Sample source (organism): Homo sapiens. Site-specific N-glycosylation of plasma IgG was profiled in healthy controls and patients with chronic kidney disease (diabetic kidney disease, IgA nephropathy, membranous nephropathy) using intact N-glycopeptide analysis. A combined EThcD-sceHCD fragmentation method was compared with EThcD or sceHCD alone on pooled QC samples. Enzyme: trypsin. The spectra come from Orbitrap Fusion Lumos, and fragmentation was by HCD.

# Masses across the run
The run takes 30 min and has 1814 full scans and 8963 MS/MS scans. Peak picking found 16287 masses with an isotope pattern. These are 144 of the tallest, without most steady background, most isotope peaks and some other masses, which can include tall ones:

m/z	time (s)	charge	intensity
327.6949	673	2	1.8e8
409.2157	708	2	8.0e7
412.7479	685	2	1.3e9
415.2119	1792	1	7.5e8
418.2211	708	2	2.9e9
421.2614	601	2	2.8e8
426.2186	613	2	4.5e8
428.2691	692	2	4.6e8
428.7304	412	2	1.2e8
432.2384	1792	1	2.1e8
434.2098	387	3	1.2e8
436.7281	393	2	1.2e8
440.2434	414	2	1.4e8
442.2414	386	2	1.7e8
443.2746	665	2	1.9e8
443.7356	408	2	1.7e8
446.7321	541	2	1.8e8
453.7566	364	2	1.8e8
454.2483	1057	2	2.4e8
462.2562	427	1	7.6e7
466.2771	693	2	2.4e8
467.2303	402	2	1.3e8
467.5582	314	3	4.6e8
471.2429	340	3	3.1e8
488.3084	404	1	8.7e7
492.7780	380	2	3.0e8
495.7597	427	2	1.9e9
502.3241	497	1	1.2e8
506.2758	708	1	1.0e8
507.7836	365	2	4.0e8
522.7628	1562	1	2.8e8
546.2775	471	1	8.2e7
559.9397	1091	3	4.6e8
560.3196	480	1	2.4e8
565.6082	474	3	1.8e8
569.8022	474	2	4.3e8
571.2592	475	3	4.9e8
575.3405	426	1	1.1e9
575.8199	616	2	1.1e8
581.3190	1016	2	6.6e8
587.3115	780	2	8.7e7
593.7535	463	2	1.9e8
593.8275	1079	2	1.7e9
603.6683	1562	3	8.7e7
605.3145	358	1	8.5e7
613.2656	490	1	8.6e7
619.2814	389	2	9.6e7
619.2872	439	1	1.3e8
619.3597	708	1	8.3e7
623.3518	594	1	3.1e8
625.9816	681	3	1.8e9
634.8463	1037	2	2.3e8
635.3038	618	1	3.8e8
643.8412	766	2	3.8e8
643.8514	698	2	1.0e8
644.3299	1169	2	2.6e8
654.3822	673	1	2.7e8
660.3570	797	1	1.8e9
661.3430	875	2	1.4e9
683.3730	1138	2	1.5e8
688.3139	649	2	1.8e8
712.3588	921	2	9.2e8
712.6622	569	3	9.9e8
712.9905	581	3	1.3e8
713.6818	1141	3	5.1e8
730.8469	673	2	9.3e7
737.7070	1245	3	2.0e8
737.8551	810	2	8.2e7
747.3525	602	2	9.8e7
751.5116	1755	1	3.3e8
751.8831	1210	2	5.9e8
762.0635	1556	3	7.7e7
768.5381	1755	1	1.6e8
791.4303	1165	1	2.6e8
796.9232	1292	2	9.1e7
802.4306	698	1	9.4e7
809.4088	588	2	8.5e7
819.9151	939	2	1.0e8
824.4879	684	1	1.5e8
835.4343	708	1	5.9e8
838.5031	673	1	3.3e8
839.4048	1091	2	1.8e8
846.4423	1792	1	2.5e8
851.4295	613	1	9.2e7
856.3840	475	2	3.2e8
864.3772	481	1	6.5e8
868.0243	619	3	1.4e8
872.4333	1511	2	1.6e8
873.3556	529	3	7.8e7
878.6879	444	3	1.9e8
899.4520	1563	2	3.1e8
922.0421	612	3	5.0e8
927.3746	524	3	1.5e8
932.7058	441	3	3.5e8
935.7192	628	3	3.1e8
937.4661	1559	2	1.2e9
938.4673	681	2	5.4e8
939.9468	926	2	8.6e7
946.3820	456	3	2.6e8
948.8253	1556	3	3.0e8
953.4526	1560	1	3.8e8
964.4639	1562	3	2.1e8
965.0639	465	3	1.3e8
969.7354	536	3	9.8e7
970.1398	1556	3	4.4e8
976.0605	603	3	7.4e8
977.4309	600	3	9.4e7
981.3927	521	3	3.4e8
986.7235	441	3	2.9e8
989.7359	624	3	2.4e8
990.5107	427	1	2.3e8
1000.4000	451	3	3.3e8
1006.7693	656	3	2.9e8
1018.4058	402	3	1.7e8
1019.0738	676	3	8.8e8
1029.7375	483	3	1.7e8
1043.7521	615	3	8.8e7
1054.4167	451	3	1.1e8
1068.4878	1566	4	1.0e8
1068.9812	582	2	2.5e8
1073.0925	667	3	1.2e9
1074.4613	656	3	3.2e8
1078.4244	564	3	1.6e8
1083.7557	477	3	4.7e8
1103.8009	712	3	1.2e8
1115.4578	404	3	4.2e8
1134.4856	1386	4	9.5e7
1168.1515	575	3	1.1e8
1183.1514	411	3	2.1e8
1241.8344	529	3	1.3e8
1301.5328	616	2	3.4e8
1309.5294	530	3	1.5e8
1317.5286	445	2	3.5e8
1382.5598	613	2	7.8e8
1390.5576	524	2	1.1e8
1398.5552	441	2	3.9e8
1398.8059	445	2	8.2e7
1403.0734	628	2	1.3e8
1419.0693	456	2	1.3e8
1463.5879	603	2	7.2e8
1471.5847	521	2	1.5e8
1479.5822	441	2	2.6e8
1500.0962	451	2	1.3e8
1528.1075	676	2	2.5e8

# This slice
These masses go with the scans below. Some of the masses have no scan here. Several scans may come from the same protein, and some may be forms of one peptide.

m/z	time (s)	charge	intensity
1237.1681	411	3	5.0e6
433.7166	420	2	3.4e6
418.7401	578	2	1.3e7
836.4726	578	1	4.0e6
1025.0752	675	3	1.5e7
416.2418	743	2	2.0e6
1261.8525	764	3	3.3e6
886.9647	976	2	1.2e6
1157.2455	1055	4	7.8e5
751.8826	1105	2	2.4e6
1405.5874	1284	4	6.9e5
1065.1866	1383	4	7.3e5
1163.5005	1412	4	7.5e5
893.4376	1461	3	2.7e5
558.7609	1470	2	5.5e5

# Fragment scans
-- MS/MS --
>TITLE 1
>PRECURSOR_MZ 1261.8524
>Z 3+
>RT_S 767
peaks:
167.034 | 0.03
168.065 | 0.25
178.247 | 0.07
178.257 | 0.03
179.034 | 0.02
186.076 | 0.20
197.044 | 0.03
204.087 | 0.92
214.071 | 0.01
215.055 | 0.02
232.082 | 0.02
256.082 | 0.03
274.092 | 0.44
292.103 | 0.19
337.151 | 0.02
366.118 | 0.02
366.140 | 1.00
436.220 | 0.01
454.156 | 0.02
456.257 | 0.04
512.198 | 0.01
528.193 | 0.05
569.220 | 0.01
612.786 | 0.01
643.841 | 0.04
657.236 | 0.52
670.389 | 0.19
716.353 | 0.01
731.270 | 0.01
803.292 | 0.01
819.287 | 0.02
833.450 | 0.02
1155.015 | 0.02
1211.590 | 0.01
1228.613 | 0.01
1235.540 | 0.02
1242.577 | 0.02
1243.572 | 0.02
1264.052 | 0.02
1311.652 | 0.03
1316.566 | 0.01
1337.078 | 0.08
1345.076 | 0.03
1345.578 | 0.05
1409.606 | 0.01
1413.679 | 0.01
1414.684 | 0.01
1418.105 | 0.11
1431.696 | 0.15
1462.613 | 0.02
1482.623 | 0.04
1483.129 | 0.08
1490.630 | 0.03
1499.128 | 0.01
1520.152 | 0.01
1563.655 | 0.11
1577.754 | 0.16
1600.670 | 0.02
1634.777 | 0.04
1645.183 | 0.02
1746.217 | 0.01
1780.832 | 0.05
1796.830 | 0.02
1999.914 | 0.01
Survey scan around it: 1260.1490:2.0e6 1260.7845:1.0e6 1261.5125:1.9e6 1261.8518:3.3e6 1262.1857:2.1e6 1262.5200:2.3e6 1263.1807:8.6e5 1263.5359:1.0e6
Labelled peaks: no assignments
Top hit: none found

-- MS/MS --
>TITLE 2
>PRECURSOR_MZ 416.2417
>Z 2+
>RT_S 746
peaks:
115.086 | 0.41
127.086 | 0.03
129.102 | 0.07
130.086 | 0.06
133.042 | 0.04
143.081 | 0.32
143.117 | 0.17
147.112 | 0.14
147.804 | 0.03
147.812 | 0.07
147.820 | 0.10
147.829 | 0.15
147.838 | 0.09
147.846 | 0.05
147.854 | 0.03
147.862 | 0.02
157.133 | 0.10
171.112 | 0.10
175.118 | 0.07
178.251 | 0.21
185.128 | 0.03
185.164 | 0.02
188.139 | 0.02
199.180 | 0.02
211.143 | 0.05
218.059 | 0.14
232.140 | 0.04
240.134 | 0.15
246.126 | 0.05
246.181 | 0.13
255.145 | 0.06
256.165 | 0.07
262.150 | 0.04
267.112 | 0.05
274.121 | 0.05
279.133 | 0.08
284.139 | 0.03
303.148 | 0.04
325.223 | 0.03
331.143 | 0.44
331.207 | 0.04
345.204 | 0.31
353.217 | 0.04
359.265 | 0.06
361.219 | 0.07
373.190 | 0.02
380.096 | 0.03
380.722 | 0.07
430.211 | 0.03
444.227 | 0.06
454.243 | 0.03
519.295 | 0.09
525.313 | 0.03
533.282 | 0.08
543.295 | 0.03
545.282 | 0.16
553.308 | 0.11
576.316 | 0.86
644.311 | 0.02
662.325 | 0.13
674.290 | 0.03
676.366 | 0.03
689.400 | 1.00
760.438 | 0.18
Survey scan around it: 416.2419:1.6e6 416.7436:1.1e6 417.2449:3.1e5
Labelled peaks: 689.40 y6, 576.32 y5, 331.14 internal-LGC[Carbamidomethyl], 115.09 a2, 143.08 b2, 345.20 y6++, 760.44 y7, 143.12 internal-LG-CO, 147.11 y1, 218.06 internal-GC[Carbamidomethyl], 246.18 y2, 157.13 internal-AL-CO, 171.11 internal-LG, 519.30 y4, 129.10 y1-H2O, 256.17 b3, 380.72 y7++, 444.23 internal-LGC[Carbamidomethyl]L, 130.09 y1-NH3, 359.27 y3, 274.12 internal-C[Carbamidomethyl]L, 246.13 internal-C[Carbamidomethyl]L-CO, 133.04 imm. C(cam), 430.21 internal-GC[Carbamidomethyl]LV, 185.13 internal-AL, 373.19 internal-C[Carbamidomethyl]LV
Top hit: AALGC[Carbamidomethyl]LVK (prob. 99%)
Protein: Immunoglobulin gamma-1 heavy chain (P0DOX5) (or a close relative)

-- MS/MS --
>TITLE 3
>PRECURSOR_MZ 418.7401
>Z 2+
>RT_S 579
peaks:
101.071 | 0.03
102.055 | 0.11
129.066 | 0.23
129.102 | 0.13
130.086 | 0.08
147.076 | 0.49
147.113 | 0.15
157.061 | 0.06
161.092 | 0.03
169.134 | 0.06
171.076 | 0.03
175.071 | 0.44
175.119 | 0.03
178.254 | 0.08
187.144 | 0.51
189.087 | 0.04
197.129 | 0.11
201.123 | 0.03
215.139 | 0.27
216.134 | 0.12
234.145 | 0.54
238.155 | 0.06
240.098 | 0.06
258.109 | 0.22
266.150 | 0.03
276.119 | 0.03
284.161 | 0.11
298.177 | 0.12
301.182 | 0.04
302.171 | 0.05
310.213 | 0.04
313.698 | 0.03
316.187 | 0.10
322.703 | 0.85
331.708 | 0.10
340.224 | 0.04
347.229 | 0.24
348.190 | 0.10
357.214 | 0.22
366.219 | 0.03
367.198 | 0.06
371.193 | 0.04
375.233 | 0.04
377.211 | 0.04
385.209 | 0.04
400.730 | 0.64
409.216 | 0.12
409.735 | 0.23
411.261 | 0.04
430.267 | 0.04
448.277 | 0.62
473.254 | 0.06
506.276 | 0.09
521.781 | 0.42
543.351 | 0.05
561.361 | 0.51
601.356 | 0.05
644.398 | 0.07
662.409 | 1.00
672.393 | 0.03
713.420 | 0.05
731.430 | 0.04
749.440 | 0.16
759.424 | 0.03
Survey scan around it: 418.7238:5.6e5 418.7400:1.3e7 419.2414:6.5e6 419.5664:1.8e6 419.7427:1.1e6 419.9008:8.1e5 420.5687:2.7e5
Labelled peaks: 662.41 y6, 322.70 y6-H2O++, 448.28 y4, 234.15 y2, 187.14 internal-TL-CO, 561.36 y5, 147.08 a2, 175.07 b2, 215.14 internal-TL, 347.23 y3, 409.74 precursor-H2O++, 258.11 b3-H2O, 749.44 y7, 147.11 y1, 129.10 y1-H2O, 298.18 internal-TLT-H2O, 216.13 y2-H2O, 197.13 internal-TL-H2O, 284.16 internal-STL-H2O, 316.19 internal-TLT, 331.71 y6++, 130.09 y1-NH3, 644.40 y6-H2O, 157.06 b2-H2O, 543.35 y5-H2O, 302.17 internal-STL, 189.09 internal-ST, 731.43 y7-H2O, 430.27 y4-H2O, 371.19 b4-H2O, 276.12 b3, 171.08 internal-ST-H2O, 161.09 internal-ST-CO, 366.22 y7-H2O++, 201.12 internal-LS
Top hit: SSTLTLSK (prob. 99%)
Protein: Immunoglobulin kappa light chain (P0DOX7) (or a close relative)

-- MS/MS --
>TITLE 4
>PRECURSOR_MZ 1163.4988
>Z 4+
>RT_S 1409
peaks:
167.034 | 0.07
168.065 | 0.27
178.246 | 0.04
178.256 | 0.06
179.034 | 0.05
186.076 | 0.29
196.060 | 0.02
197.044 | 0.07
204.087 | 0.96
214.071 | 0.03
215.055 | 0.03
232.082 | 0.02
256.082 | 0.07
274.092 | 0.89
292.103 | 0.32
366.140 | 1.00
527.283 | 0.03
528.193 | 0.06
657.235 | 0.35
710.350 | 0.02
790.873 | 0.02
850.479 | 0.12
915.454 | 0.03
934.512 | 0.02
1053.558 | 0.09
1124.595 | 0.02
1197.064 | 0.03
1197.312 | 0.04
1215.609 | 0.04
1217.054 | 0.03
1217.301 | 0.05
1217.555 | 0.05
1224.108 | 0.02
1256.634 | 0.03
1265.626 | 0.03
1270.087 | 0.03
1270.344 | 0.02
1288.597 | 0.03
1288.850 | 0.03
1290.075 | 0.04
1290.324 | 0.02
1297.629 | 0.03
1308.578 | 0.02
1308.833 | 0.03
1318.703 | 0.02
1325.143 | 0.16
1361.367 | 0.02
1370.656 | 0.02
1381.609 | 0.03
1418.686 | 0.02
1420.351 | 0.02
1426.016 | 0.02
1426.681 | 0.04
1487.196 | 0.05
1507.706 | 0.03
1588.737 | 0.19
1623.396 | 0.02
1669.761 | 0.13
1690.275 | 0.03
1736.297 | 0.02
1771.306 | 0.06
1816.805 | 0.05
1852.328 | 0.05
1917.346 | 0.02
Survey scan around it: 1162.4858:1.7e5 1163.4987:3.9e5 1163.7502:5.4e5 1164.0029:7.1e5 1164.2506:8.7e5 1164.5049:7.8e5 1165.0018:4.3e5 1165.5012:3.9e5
Labelled peaks: no assignments
Top hit: unknown

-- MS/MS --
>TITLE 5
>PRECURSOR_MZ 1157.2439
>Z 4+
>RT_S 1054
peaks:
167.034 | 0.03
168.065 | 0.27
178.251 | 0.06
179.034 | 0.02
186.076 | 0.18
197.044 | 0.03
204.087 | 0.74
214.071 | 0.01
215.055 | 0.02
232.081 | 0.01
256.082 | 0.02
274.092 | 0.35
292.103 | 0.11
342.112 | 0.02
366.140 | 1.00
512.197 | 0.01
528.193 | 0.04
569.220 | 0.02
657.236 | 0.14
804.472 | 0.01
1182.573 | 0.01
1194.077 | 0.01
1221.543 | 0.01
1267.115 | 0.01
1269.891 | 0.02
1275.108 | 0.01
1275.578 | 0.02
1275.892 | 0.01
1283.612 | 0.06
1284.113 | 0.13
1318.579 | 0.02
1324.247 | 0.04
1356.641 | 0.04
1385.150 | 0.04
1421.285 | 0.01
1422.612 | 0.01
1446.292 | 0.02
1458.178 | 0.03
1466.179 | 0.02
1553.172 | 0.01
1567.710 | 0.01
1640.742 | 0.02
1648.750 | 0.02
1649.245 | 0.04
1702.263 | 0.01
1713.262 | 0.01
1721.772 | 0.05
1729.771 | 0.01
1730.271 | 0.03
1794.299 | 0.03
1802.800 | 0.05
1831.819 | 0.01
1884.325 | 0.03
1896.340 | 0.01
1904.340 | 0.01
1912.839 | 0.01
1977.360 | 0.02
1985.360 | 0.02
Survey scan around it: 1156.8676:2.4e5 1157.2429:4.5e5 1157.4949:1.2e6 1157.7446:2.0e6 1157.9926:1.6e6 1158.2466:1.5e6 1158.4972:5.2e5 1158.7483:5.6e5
Labelled peaks: no assignments
Top hit: unknown

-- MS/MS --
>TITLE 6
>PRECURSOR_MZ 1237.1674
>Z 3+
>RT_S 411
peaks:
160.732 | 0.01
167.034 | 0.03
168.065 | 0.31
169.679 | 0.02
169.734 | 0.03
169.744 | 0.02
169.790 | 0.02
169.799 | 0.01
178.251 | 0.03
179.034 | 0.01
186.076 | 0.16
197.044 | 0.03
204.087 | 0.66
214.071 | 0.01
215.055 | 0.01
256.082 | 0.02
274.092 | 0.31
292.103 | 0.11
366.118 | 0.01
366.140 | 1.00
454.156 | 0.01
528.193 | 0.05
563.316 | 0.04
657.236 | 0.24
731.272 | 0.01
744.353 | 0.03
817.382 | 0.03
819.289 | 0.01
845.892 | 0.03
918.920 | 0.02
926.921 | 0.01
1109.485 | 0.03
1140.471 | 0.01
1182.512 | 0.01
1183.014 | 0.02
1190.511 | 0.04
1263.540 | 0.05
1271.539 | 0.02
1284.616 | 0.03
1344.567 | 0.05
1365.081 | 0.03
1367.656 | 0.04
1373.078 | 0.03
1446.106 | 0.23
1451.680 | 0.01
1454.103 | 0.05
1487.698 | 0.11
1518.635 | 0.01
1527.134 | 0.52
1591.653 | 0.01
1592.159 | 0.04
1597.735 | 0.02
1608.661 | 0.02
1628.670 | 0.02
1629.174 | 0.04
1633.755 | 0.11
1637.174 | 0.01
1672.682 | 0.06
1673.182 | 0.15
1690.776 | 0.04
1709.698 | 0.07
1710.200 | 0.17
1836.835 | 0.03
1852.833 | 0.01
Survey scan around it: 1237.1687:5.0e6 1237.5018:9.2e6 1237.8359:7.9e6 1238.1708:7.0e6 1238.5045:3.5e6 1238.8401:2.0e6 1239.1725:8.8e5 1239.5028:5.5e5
Labelled peaks: no assignments
Top hit: unidentified

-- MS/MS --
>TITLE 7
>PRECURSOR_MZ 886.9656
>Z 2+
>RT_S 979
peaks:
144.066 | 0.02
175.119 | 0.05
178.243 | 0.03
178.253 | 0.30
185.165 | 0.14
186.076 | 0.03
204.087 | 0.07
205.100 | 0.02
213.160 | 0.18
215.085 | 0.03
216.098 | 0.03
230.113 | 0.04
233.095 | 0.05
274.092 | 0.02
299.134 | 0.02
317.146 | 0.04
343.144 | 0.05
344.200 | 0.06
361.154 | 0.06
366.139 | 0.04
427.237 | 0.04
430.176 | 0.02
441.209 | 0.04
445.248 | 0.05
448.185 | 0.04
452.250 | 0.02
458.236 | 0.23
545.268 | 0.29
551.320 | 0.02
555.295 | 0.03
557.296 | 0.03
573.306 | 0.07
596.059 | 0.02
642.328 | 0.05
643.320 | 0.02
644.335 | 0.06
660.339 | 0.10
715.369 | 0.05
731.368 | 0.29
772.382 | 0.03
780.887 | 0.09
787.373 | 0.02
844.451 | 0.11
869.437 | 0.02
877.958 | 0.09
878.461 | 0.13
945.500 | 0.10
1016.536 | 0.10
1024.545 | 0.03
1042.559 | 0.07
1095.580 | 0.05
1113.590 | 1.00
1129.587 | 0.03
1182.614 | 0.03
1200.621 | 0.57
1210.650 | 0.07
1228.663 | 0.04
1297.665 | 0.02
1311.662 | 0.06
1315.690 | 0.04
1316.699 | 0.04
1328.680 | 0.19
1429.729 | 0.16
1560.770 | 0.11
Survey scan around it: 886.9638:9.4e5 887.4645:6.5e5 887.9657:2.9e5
Labelled peaks: 1113.59 y11, 1200.62 y12, 545.27 y5, 731.37 y7, 458.24 y4, 1328.68 y13, 213.16 b2, 1429.73 y14, 185.17 a2, 878.46 precursor-H2O++ iso1, 844.45 y8, 1560.77 y15, 660.34 b6, 1016.54 y10, 945.50 y9, 877.96 precursor-H2O++, 780.89 y15++, 1210.65 b12-H2O, 573.31 b5, 1042.56 b10, 344.20 b3, 1311.66 y13-NH3, 361.15 internal-MTQ, 644.34 y6, 642.33 b6-H2O, 445.25 b4, 343.14 internal-MTQ-H2O, 233.10 internal-MT, 175.12 y1, 715.37 y14++, 1095.58 y11-H2O, 441.21 y4-NH3, 230.11 internal-TQ, 1228.66 b12, 427.24 b4-H2O, 448.19 internal-MTQS, 1316.70 b13 iso1, 1315.69 b13, 317.15 internal-TQS, 1182.61 y12-H2O, 557.30 y11++, 216.10 internal-QS, 1024.55 b10-H2O, 555.30 b5-H2O, 1129.59 b11, 215.09 internal-MT-H2O, 205.10 internal-MT-CO, 299.13 internal-TQS-H2O
Top hit: IVMTQSPATLSVSPGER (prob. 99%)
Protein: Immunoglobulin kappa variable 3D-15 (IGKV3D-15, A0A087WSY6) (or a close relative)

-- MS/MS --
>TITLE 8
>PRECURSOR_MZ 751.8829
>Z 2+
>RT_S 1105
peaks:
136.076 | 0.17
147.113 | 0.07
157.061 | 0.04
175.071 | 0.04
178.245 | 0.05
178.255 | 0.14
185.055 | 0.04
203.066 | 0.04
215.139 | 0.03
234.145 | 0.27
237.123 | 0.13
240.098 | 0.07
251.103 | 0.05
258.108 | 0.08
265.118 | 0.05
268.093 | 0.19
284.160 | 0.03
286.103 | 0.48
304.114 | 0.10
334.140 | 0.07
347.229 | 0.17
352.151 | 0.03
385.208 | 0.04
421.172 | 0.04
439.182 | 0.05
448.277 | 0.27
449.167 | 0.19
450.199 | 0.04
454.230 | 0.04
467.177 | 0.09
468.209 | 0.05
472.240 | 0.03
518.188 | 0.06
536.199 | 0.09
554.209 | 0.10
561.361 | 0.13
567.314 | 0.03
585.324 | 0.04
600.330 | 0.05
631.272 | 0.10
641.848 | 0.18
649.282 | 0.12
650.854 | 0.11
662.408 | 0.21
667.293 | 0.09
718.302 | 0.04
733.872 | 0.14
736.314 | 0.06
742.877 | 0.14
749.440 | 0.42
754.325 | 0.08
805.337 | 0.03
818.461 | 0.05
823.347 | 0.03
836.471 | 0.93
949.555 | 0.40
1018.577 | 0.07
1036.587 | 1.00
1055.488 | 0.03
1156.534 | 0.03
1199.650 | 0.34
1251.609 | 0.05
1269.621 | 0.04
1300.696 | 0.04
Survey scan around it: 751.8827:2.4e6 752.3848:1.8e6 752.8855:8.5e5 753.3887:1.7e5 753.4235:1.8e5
Against scan 3, the neutral mass is about 666.29 Da heavier. Shared peaks include scan 3's y1, y2, y3, y4, y5, y6 and y7.
Labelled peaks: 1036.59 y10, 836.47 y8, 286.10 b3-H2O, 749.44 y7, 949.56 y9, 1199.65 y11, 234.15 y2, 448.28 y4, 662.41 y6, 449.17 b4-H2O, 641.85 y12-H2O++, 136.08 imm. Y, 347.23 y3, 742.88 precursor-H2O++, 237.12 internal-TY-CO, 561.36 y5, 649.28 b6-H2O, 650.85 y12++, 304.11 b3, 554.21 b5, 467.18 b4, 667.29 b6, 536.20 b5-H2O, 754.33 b7, 1018.58 y10-H2O, 147.11 y1, 334.14 internal-STY-H2O, 736.31 b7-H2O, 1251.61 b12-H2O, 439.18 a4, 818.46 y8-H2O, 600.33 y11++, 251.10 internal-YS, 265.12 internal-TY, 175.07 a2, 203.07 b2, 185.06 b2-H2O, 1269.62 b12, 1300.70 y12, 215.14 internal-TL, 352.15 internal-STY, 1055.49 b10, 823.35 b8-H2O, 1156.53 b11
Top hit: DSTYSLSSTLTLSK (prob. 99%)
Protein: Immunoglobulin kappa light chain (P0DOX7) (or a close relative)

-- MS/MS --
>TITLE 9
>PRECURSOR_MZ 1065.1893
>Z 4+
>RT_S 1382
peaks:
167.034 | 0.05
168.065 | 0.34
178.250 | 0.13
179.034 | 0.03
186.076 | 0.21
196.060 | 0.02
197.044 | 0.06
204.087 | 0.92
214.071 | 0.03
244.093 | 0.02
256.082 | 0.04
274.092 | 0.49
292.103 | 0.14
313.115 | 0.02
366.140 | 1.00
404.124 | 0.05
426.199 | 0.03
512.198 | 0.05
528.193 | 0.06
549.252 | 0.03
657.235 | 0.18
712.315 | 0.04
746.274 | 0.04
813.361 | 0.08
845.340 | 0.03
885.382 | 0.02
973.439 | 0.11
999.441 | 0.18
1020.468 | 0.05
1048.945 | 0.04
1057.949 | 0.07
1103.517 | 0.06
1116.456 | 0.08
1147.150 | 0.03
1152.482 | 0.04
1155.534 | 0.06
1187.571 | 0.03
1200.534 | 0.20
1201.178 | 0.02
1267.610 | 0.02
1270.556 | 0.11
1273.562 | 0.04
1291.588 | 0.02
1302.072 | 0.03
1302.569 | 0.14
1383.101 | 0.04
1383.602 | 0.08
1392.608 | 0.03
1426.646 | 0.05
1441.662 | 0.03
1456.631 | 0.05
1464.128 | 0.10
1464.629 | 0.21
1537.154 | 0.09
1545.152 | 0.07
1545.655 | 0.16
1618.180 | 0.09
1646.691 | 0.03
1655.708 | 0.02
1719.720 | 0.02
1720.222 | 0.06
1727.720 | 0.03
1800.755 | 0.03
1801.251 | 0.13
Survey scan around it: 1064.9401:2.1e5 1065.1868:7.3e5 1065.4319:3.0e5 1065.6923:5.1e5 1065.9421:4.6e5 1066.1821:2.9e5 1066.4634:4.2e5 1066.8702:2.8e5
Labelled peaks: no assignments
Top hit: unidentified

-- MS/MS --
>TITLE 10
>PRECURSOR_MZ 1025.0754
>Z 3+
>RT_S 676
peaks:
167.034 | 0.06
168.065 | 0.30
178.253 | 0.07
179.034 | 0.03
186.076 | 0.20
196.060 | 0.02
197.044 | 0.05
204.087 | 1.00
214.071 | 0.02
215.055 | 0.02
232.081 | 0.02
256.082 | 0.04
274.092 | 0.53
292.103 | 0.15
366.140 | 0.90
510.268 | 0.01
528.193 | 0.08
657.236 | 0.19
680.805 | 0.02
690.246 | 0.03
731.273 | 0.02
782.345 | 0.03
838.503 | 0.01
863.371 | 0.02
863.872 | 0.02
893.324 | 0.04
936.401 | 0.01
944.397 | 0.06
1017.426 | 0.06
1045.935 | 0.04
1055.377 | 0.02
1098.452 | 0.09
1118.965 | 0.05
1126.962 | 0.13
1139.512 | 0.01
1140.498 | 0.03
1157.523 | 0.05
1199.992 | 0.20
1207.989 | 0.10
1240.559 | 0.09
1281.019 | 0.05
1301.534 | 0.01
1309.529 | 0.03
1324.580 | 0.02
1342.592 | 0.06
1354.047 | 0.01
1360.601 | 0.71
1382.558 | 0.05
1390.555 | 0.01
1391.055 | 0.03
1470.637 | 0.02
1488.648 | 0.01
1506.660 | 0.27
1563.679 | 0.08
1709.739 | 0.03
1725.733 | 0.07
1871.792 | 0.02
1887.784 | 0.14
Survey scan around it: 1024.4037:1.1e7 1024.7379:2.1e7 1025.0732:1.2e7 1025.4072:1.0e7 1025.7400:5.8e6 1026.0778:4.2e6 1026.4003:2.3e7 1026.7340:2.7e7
Labelled peaks: no assignments
Top hit: none found

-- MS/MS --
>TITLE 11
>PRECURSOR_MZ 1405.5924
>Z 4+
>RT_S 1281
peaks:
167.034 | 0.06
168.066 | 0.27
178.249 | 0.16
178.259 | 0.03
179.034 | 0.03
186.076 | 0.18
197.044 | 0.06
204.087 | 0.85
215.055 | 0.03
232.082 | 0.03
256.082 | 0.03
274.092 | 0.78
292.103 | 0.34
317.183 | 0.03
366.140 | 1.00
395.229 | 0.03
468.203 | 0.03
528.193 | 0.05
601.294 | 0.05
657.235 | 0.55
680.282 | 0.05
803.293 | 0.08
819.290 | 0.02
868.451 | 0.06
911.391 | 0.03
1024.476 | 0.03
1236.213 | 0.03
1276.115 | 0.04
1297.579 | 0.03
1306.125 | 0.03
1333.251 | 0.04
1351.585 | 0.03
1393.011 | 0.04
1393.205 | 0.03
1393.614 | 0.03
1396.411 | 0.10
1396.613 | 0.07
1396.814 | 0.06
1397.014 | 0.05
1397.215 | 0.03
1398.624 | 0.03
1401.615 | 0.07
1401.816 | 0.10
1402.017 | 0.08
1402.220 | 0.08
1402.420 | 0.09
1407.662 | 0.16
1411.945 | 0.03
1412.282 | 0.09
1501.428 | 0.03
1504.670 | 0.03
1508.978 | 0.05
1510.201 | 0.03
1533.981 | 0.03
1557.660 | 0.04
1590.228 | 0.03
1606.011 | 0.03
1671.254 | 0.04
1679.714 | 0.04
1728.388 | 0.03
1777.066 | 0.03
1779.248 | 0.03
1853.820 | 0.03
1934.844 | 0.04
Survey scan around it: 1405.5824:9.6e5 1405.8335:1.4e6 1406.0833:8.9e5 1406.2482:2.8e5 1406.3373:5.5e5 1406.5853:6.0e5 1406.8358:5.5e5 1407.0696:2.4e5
Labelled peaks: no assignments
Top hit: no confident match

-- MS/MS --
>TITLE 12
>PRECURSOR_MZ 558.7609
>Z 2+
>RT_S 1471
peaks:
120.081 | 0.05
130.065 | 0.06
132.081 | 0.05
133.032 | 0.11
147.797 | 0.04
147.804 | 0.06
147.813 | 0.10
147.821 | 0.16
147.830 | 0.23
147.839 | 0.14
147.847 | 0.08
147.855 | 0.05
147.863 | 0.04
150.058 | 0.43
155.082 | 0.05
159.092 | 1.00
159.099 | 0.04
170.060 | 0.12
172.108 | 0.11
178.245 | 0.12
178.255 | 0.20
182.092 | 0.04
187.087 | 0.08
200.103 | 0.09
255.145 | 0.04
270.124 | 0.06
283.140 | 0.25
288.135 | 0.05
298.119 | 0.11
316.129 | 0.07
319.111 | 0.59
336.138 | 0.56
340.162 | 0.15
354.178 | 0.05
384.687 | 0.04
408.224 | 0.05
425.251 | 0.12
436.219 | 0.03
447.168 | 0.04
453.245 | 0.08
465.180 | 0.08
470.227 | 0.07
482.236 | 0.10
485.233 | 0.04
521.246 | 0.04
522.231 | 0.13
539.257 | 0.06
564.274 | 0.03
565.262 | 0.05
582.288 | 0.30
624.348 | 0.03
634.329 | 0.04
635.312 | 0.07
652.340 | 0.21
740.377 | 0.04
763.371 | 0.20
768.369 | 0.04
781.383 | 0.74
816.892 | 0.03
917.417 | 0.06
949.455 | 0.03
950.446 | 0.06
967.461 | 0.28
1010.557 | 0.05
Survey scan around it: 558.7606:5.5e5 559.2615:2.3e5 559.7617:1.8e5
Labelled peaks: 159.09 imm. W, 781.38 b8, 336.14 y2, 150.06 y1, 582.29 internal-PGQGLE, 967.46 b9, 283.14 internal-PGQ, 652.34 b7, 763.37 b8-H2O, 340.16 internal-PGQG, 522.23 b6-NH3, 172.11 a2, 298.12 internal-EW-H2O, 482.24 b5, 200.10 b2, 453.25 internal-PGQGL, 465.18 y3, 316.13 internal-EW, 635.31 b7-NH3, 539.26 b6, 917.42 y8, 354.18 b4, 155.08 internal-PG, 288.14 internal-EW-CO, 634.33 b7-H2O, 447.17 y3-H2O, 182.09 b2-H2O, 521.25 b6-H2O, 624.35 a7, 949.46 b9-H2O
Top hit: QAPGQGLEWM (prob. 99%)
Protein: Immunoglobulin heavy variable 1-69D (IGHV1-69D, A0A0B4J2H0) (or a close relative)

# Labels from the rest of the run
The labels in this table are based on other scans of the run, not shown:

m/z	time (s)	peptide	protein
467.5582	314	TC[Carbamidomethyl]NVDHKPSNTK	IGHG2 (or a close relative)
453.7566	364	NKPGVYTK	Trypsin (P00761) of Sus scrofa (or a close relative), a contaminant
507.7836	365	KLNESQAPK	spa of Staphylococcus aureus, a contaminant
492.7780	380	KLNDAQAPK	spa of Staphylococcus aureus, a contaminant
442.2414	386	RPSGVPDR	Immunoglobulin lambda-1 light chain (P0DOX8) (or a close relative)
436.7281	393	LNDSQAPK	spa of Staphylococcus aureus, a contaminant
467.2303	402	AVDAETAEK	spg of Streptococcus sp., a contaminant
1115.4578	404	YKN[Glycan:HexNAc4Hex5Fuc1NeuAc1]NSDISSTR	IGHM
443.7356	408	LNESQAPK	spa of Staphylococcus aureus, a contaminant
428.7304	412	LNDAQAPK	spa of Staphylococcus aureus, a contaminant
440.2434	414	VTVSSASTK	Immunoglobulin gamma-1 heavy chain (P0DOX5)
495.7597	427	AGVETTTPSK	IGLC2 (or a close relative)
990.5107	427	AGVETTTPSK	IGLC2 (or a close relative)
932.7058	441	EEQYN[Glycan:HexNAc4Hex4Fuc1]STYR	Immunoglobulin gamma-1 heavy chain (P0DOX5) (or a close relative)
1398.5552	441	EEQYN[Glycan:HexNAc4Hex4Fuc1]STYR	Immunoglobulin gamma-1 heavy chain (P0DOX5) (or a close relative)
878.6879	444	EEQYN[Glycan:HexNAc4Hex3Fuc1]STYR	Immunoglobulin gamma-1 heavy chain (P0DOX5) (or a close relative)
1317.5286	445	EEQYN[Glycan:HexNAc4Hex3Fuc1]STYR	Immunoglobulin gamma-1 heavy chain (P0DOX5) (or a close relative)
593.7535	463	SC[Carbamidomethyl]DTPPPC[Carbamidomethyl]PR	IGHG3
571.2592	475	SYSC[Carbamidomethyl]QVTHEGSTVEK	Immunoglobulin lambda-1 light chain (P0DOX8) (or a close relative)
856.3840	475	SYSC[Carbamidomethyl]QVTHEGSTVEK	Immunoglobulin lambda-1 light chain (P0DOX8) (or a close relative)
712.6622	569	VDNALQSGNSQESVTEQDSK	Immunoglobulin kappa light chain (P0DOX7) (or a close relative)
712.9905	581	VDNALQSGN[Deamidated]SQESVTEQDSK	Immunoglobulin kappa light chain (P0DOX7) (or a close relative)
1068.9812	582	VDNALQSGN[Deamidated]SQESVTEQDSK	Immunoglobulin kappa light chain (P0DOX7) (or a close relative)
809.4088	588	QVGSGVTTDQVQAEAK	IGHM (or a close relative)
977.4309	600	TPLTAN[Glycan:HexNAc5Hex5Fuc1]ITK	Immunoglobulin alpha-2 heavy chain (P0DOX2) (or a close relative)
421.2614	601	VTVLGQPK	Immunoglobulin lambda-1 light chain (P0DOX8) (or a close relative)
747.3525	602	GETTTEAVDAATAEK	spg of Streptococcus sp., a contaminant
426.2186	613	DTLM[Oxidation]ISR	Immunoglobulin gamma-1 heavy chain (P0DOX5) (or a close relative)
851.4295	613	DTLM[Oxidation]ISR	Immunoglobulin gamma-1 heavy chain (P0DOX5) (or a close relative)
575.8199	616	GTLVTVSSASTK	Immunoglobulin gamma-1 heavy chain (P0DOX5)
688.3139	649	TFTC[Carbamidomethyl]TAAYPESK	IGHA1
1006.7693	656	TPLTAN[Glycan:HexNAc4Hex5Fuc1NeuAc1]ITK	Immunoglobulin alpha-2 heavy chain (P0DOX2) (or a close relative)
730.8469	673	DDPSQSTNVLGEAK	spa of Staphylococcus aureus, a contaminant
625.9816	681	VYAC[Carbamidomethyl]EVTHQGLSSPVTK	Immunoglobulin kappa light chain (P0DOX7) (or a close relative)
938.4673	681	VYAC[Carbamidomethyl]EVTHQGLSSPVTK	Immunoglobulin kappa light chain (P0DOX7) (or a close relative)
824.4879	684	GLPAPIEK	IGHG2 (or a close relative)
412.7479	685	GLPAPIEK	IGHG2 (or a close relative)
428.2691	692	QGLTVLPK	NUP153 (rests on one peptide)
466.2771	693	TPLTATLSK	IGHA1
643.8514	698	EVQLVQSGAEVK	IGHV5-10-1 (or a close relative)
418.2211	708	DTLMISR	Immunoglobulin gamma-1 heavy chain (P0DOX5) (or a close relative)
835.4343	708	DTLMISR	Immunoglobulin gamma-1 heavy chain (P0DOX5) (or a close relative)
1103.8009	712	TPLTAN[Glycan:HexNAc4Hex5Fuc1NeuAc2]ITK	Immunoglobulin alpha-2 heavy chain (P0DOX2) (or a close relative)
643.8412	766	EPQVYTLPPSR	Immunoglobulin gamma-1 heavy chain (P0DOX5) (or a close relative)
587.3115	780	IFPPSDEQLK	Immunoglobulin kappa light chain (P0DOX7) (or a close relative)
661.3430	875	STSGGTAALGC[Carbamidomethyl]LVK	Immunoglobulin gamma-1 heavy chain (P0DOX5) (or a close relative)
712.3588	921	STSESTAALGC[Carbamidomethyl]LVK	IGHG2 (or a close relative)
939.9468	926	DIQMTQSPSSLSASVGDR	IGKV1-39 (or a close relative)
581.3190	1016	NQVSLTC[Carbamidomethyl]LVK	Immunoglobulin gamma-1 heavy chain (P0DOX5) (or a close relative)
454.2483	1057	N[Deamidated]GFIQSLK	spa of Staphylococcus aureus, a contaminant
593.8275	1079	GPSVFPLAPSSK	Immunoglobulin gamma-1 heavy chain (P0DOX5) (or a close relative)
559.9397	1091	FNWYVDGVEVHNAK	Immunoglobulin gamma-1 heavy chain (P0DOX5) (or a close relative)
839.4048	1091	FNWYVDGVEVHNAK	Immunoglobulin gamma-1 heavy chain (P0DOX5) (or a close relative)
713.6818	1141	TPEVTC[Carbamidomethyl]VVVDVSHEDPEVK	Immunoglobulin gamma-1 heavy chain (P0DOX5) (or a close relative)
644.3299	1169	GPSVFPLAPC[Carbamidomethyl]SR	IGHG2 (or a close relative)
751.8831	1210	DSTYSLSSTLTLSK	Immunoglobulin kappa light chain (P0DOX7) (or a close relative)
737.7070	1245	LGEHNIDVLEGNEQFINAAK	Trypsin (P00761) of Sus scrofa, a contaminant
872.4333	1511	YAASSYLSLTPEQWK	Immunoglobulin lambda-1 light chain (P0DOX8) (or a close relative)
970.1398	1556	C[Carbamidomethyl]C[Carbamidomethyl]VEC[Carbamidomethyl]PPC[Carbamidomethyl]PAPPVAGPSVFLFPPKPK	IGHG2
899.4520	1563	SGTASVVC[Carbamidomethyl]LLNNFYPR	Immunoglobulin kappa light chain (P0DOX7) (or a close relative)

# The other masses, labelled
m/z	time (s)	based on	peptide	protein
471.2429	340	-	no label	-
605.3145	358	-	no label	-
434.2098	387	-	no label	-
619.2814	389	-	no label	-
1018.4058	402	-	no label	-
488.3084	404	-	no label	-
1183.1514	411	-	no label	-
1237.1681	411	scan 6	no label	-
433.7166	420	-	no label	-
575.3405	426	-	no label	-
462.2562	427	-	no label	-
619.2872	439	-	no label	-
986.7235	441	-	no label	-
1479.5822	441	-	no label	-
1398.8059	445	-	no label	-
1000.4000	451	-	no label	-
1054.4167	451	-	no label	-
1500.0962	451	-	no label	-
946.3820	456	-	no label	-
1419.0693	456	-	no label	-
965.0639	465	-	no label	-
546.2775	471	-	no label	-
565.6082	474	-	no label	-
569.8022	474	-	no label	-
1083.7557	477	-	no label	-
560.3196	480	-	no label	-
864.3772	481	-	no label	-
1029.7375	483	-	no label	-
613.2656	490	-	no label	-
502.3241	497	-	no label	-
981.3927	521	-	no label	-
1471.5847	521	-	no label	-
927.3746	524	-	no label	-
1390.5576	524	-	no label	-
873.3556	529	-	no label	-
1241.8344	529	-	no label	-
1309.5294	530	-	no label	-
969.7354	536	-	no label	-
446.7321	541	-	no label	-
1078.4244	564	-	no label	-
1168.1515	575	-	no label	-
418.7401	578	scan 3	SSTLTLSK	Immunoglobulin kappa light chain (P0DOX7) (or a close relative)
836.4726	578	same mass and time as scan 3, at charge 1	SSTLTLSK	Immunoglobulin kappa light chain (P0DOX7) (or a close relative)
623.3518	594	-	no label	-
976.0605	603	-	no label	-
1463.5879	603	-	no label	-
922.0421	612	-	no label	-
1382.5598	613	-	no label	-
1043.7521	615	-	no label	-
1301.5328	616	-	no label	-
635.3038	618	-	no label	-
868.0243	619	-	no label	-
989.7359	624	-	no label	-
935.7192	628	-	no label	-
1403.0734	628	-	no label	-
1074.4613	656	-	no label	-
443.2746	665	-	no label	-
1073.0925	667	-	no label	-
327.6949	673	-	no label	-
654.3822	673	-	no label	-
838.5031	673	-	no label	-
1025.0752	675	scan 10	no label	-
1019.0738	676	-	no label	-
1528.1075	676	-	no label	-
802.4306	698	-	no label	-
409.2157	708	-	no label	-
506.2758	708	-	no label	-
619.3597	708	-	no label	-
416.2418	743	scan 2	AALGC[Carbamidomethyl]LVK	Immunoglobulin gamma-1 heavy chain (P0DOX5) (or a close relative)
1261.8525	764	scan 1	no label	-
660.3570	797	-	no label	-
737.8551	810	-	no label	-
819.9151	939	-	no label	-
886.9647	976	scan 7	IVMTQSPATLSVSPGER	IGKV3D-15 (or a close relative)
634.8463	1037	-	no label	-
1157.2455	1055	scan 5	no label	-
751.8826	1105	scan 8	DSTYSLSSTLTLSK	Immunoglobulin kappa light chain (P0DOX7) (or a close relative)
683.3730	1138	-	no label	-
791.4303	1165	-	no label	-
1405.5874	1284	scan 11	no label	-
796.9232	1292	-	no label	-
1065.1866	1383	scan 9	no label	-
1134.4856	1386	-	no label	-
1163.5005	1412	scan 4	no label	-
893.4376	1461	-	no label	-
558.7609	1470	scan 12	QAPGQGLEWM	IGHV1-69D (or a close relative)
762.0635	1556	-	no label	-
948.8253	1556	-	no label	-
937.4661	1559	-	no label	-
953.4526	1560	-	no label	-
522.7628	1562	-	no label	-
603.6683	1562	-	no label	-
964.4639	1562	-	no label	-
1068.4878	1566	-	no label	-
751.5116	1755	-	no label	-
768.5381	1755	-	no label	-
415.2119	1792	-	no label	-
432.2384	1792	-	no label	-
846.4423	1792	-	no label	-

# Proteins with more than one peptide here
- Scans 3 and 8: 2 peptides of Immunoglobulin kappa light chain (P0DOX7). These scans cover residues 170-183 of its 214 residues. Each could also come from a close relative.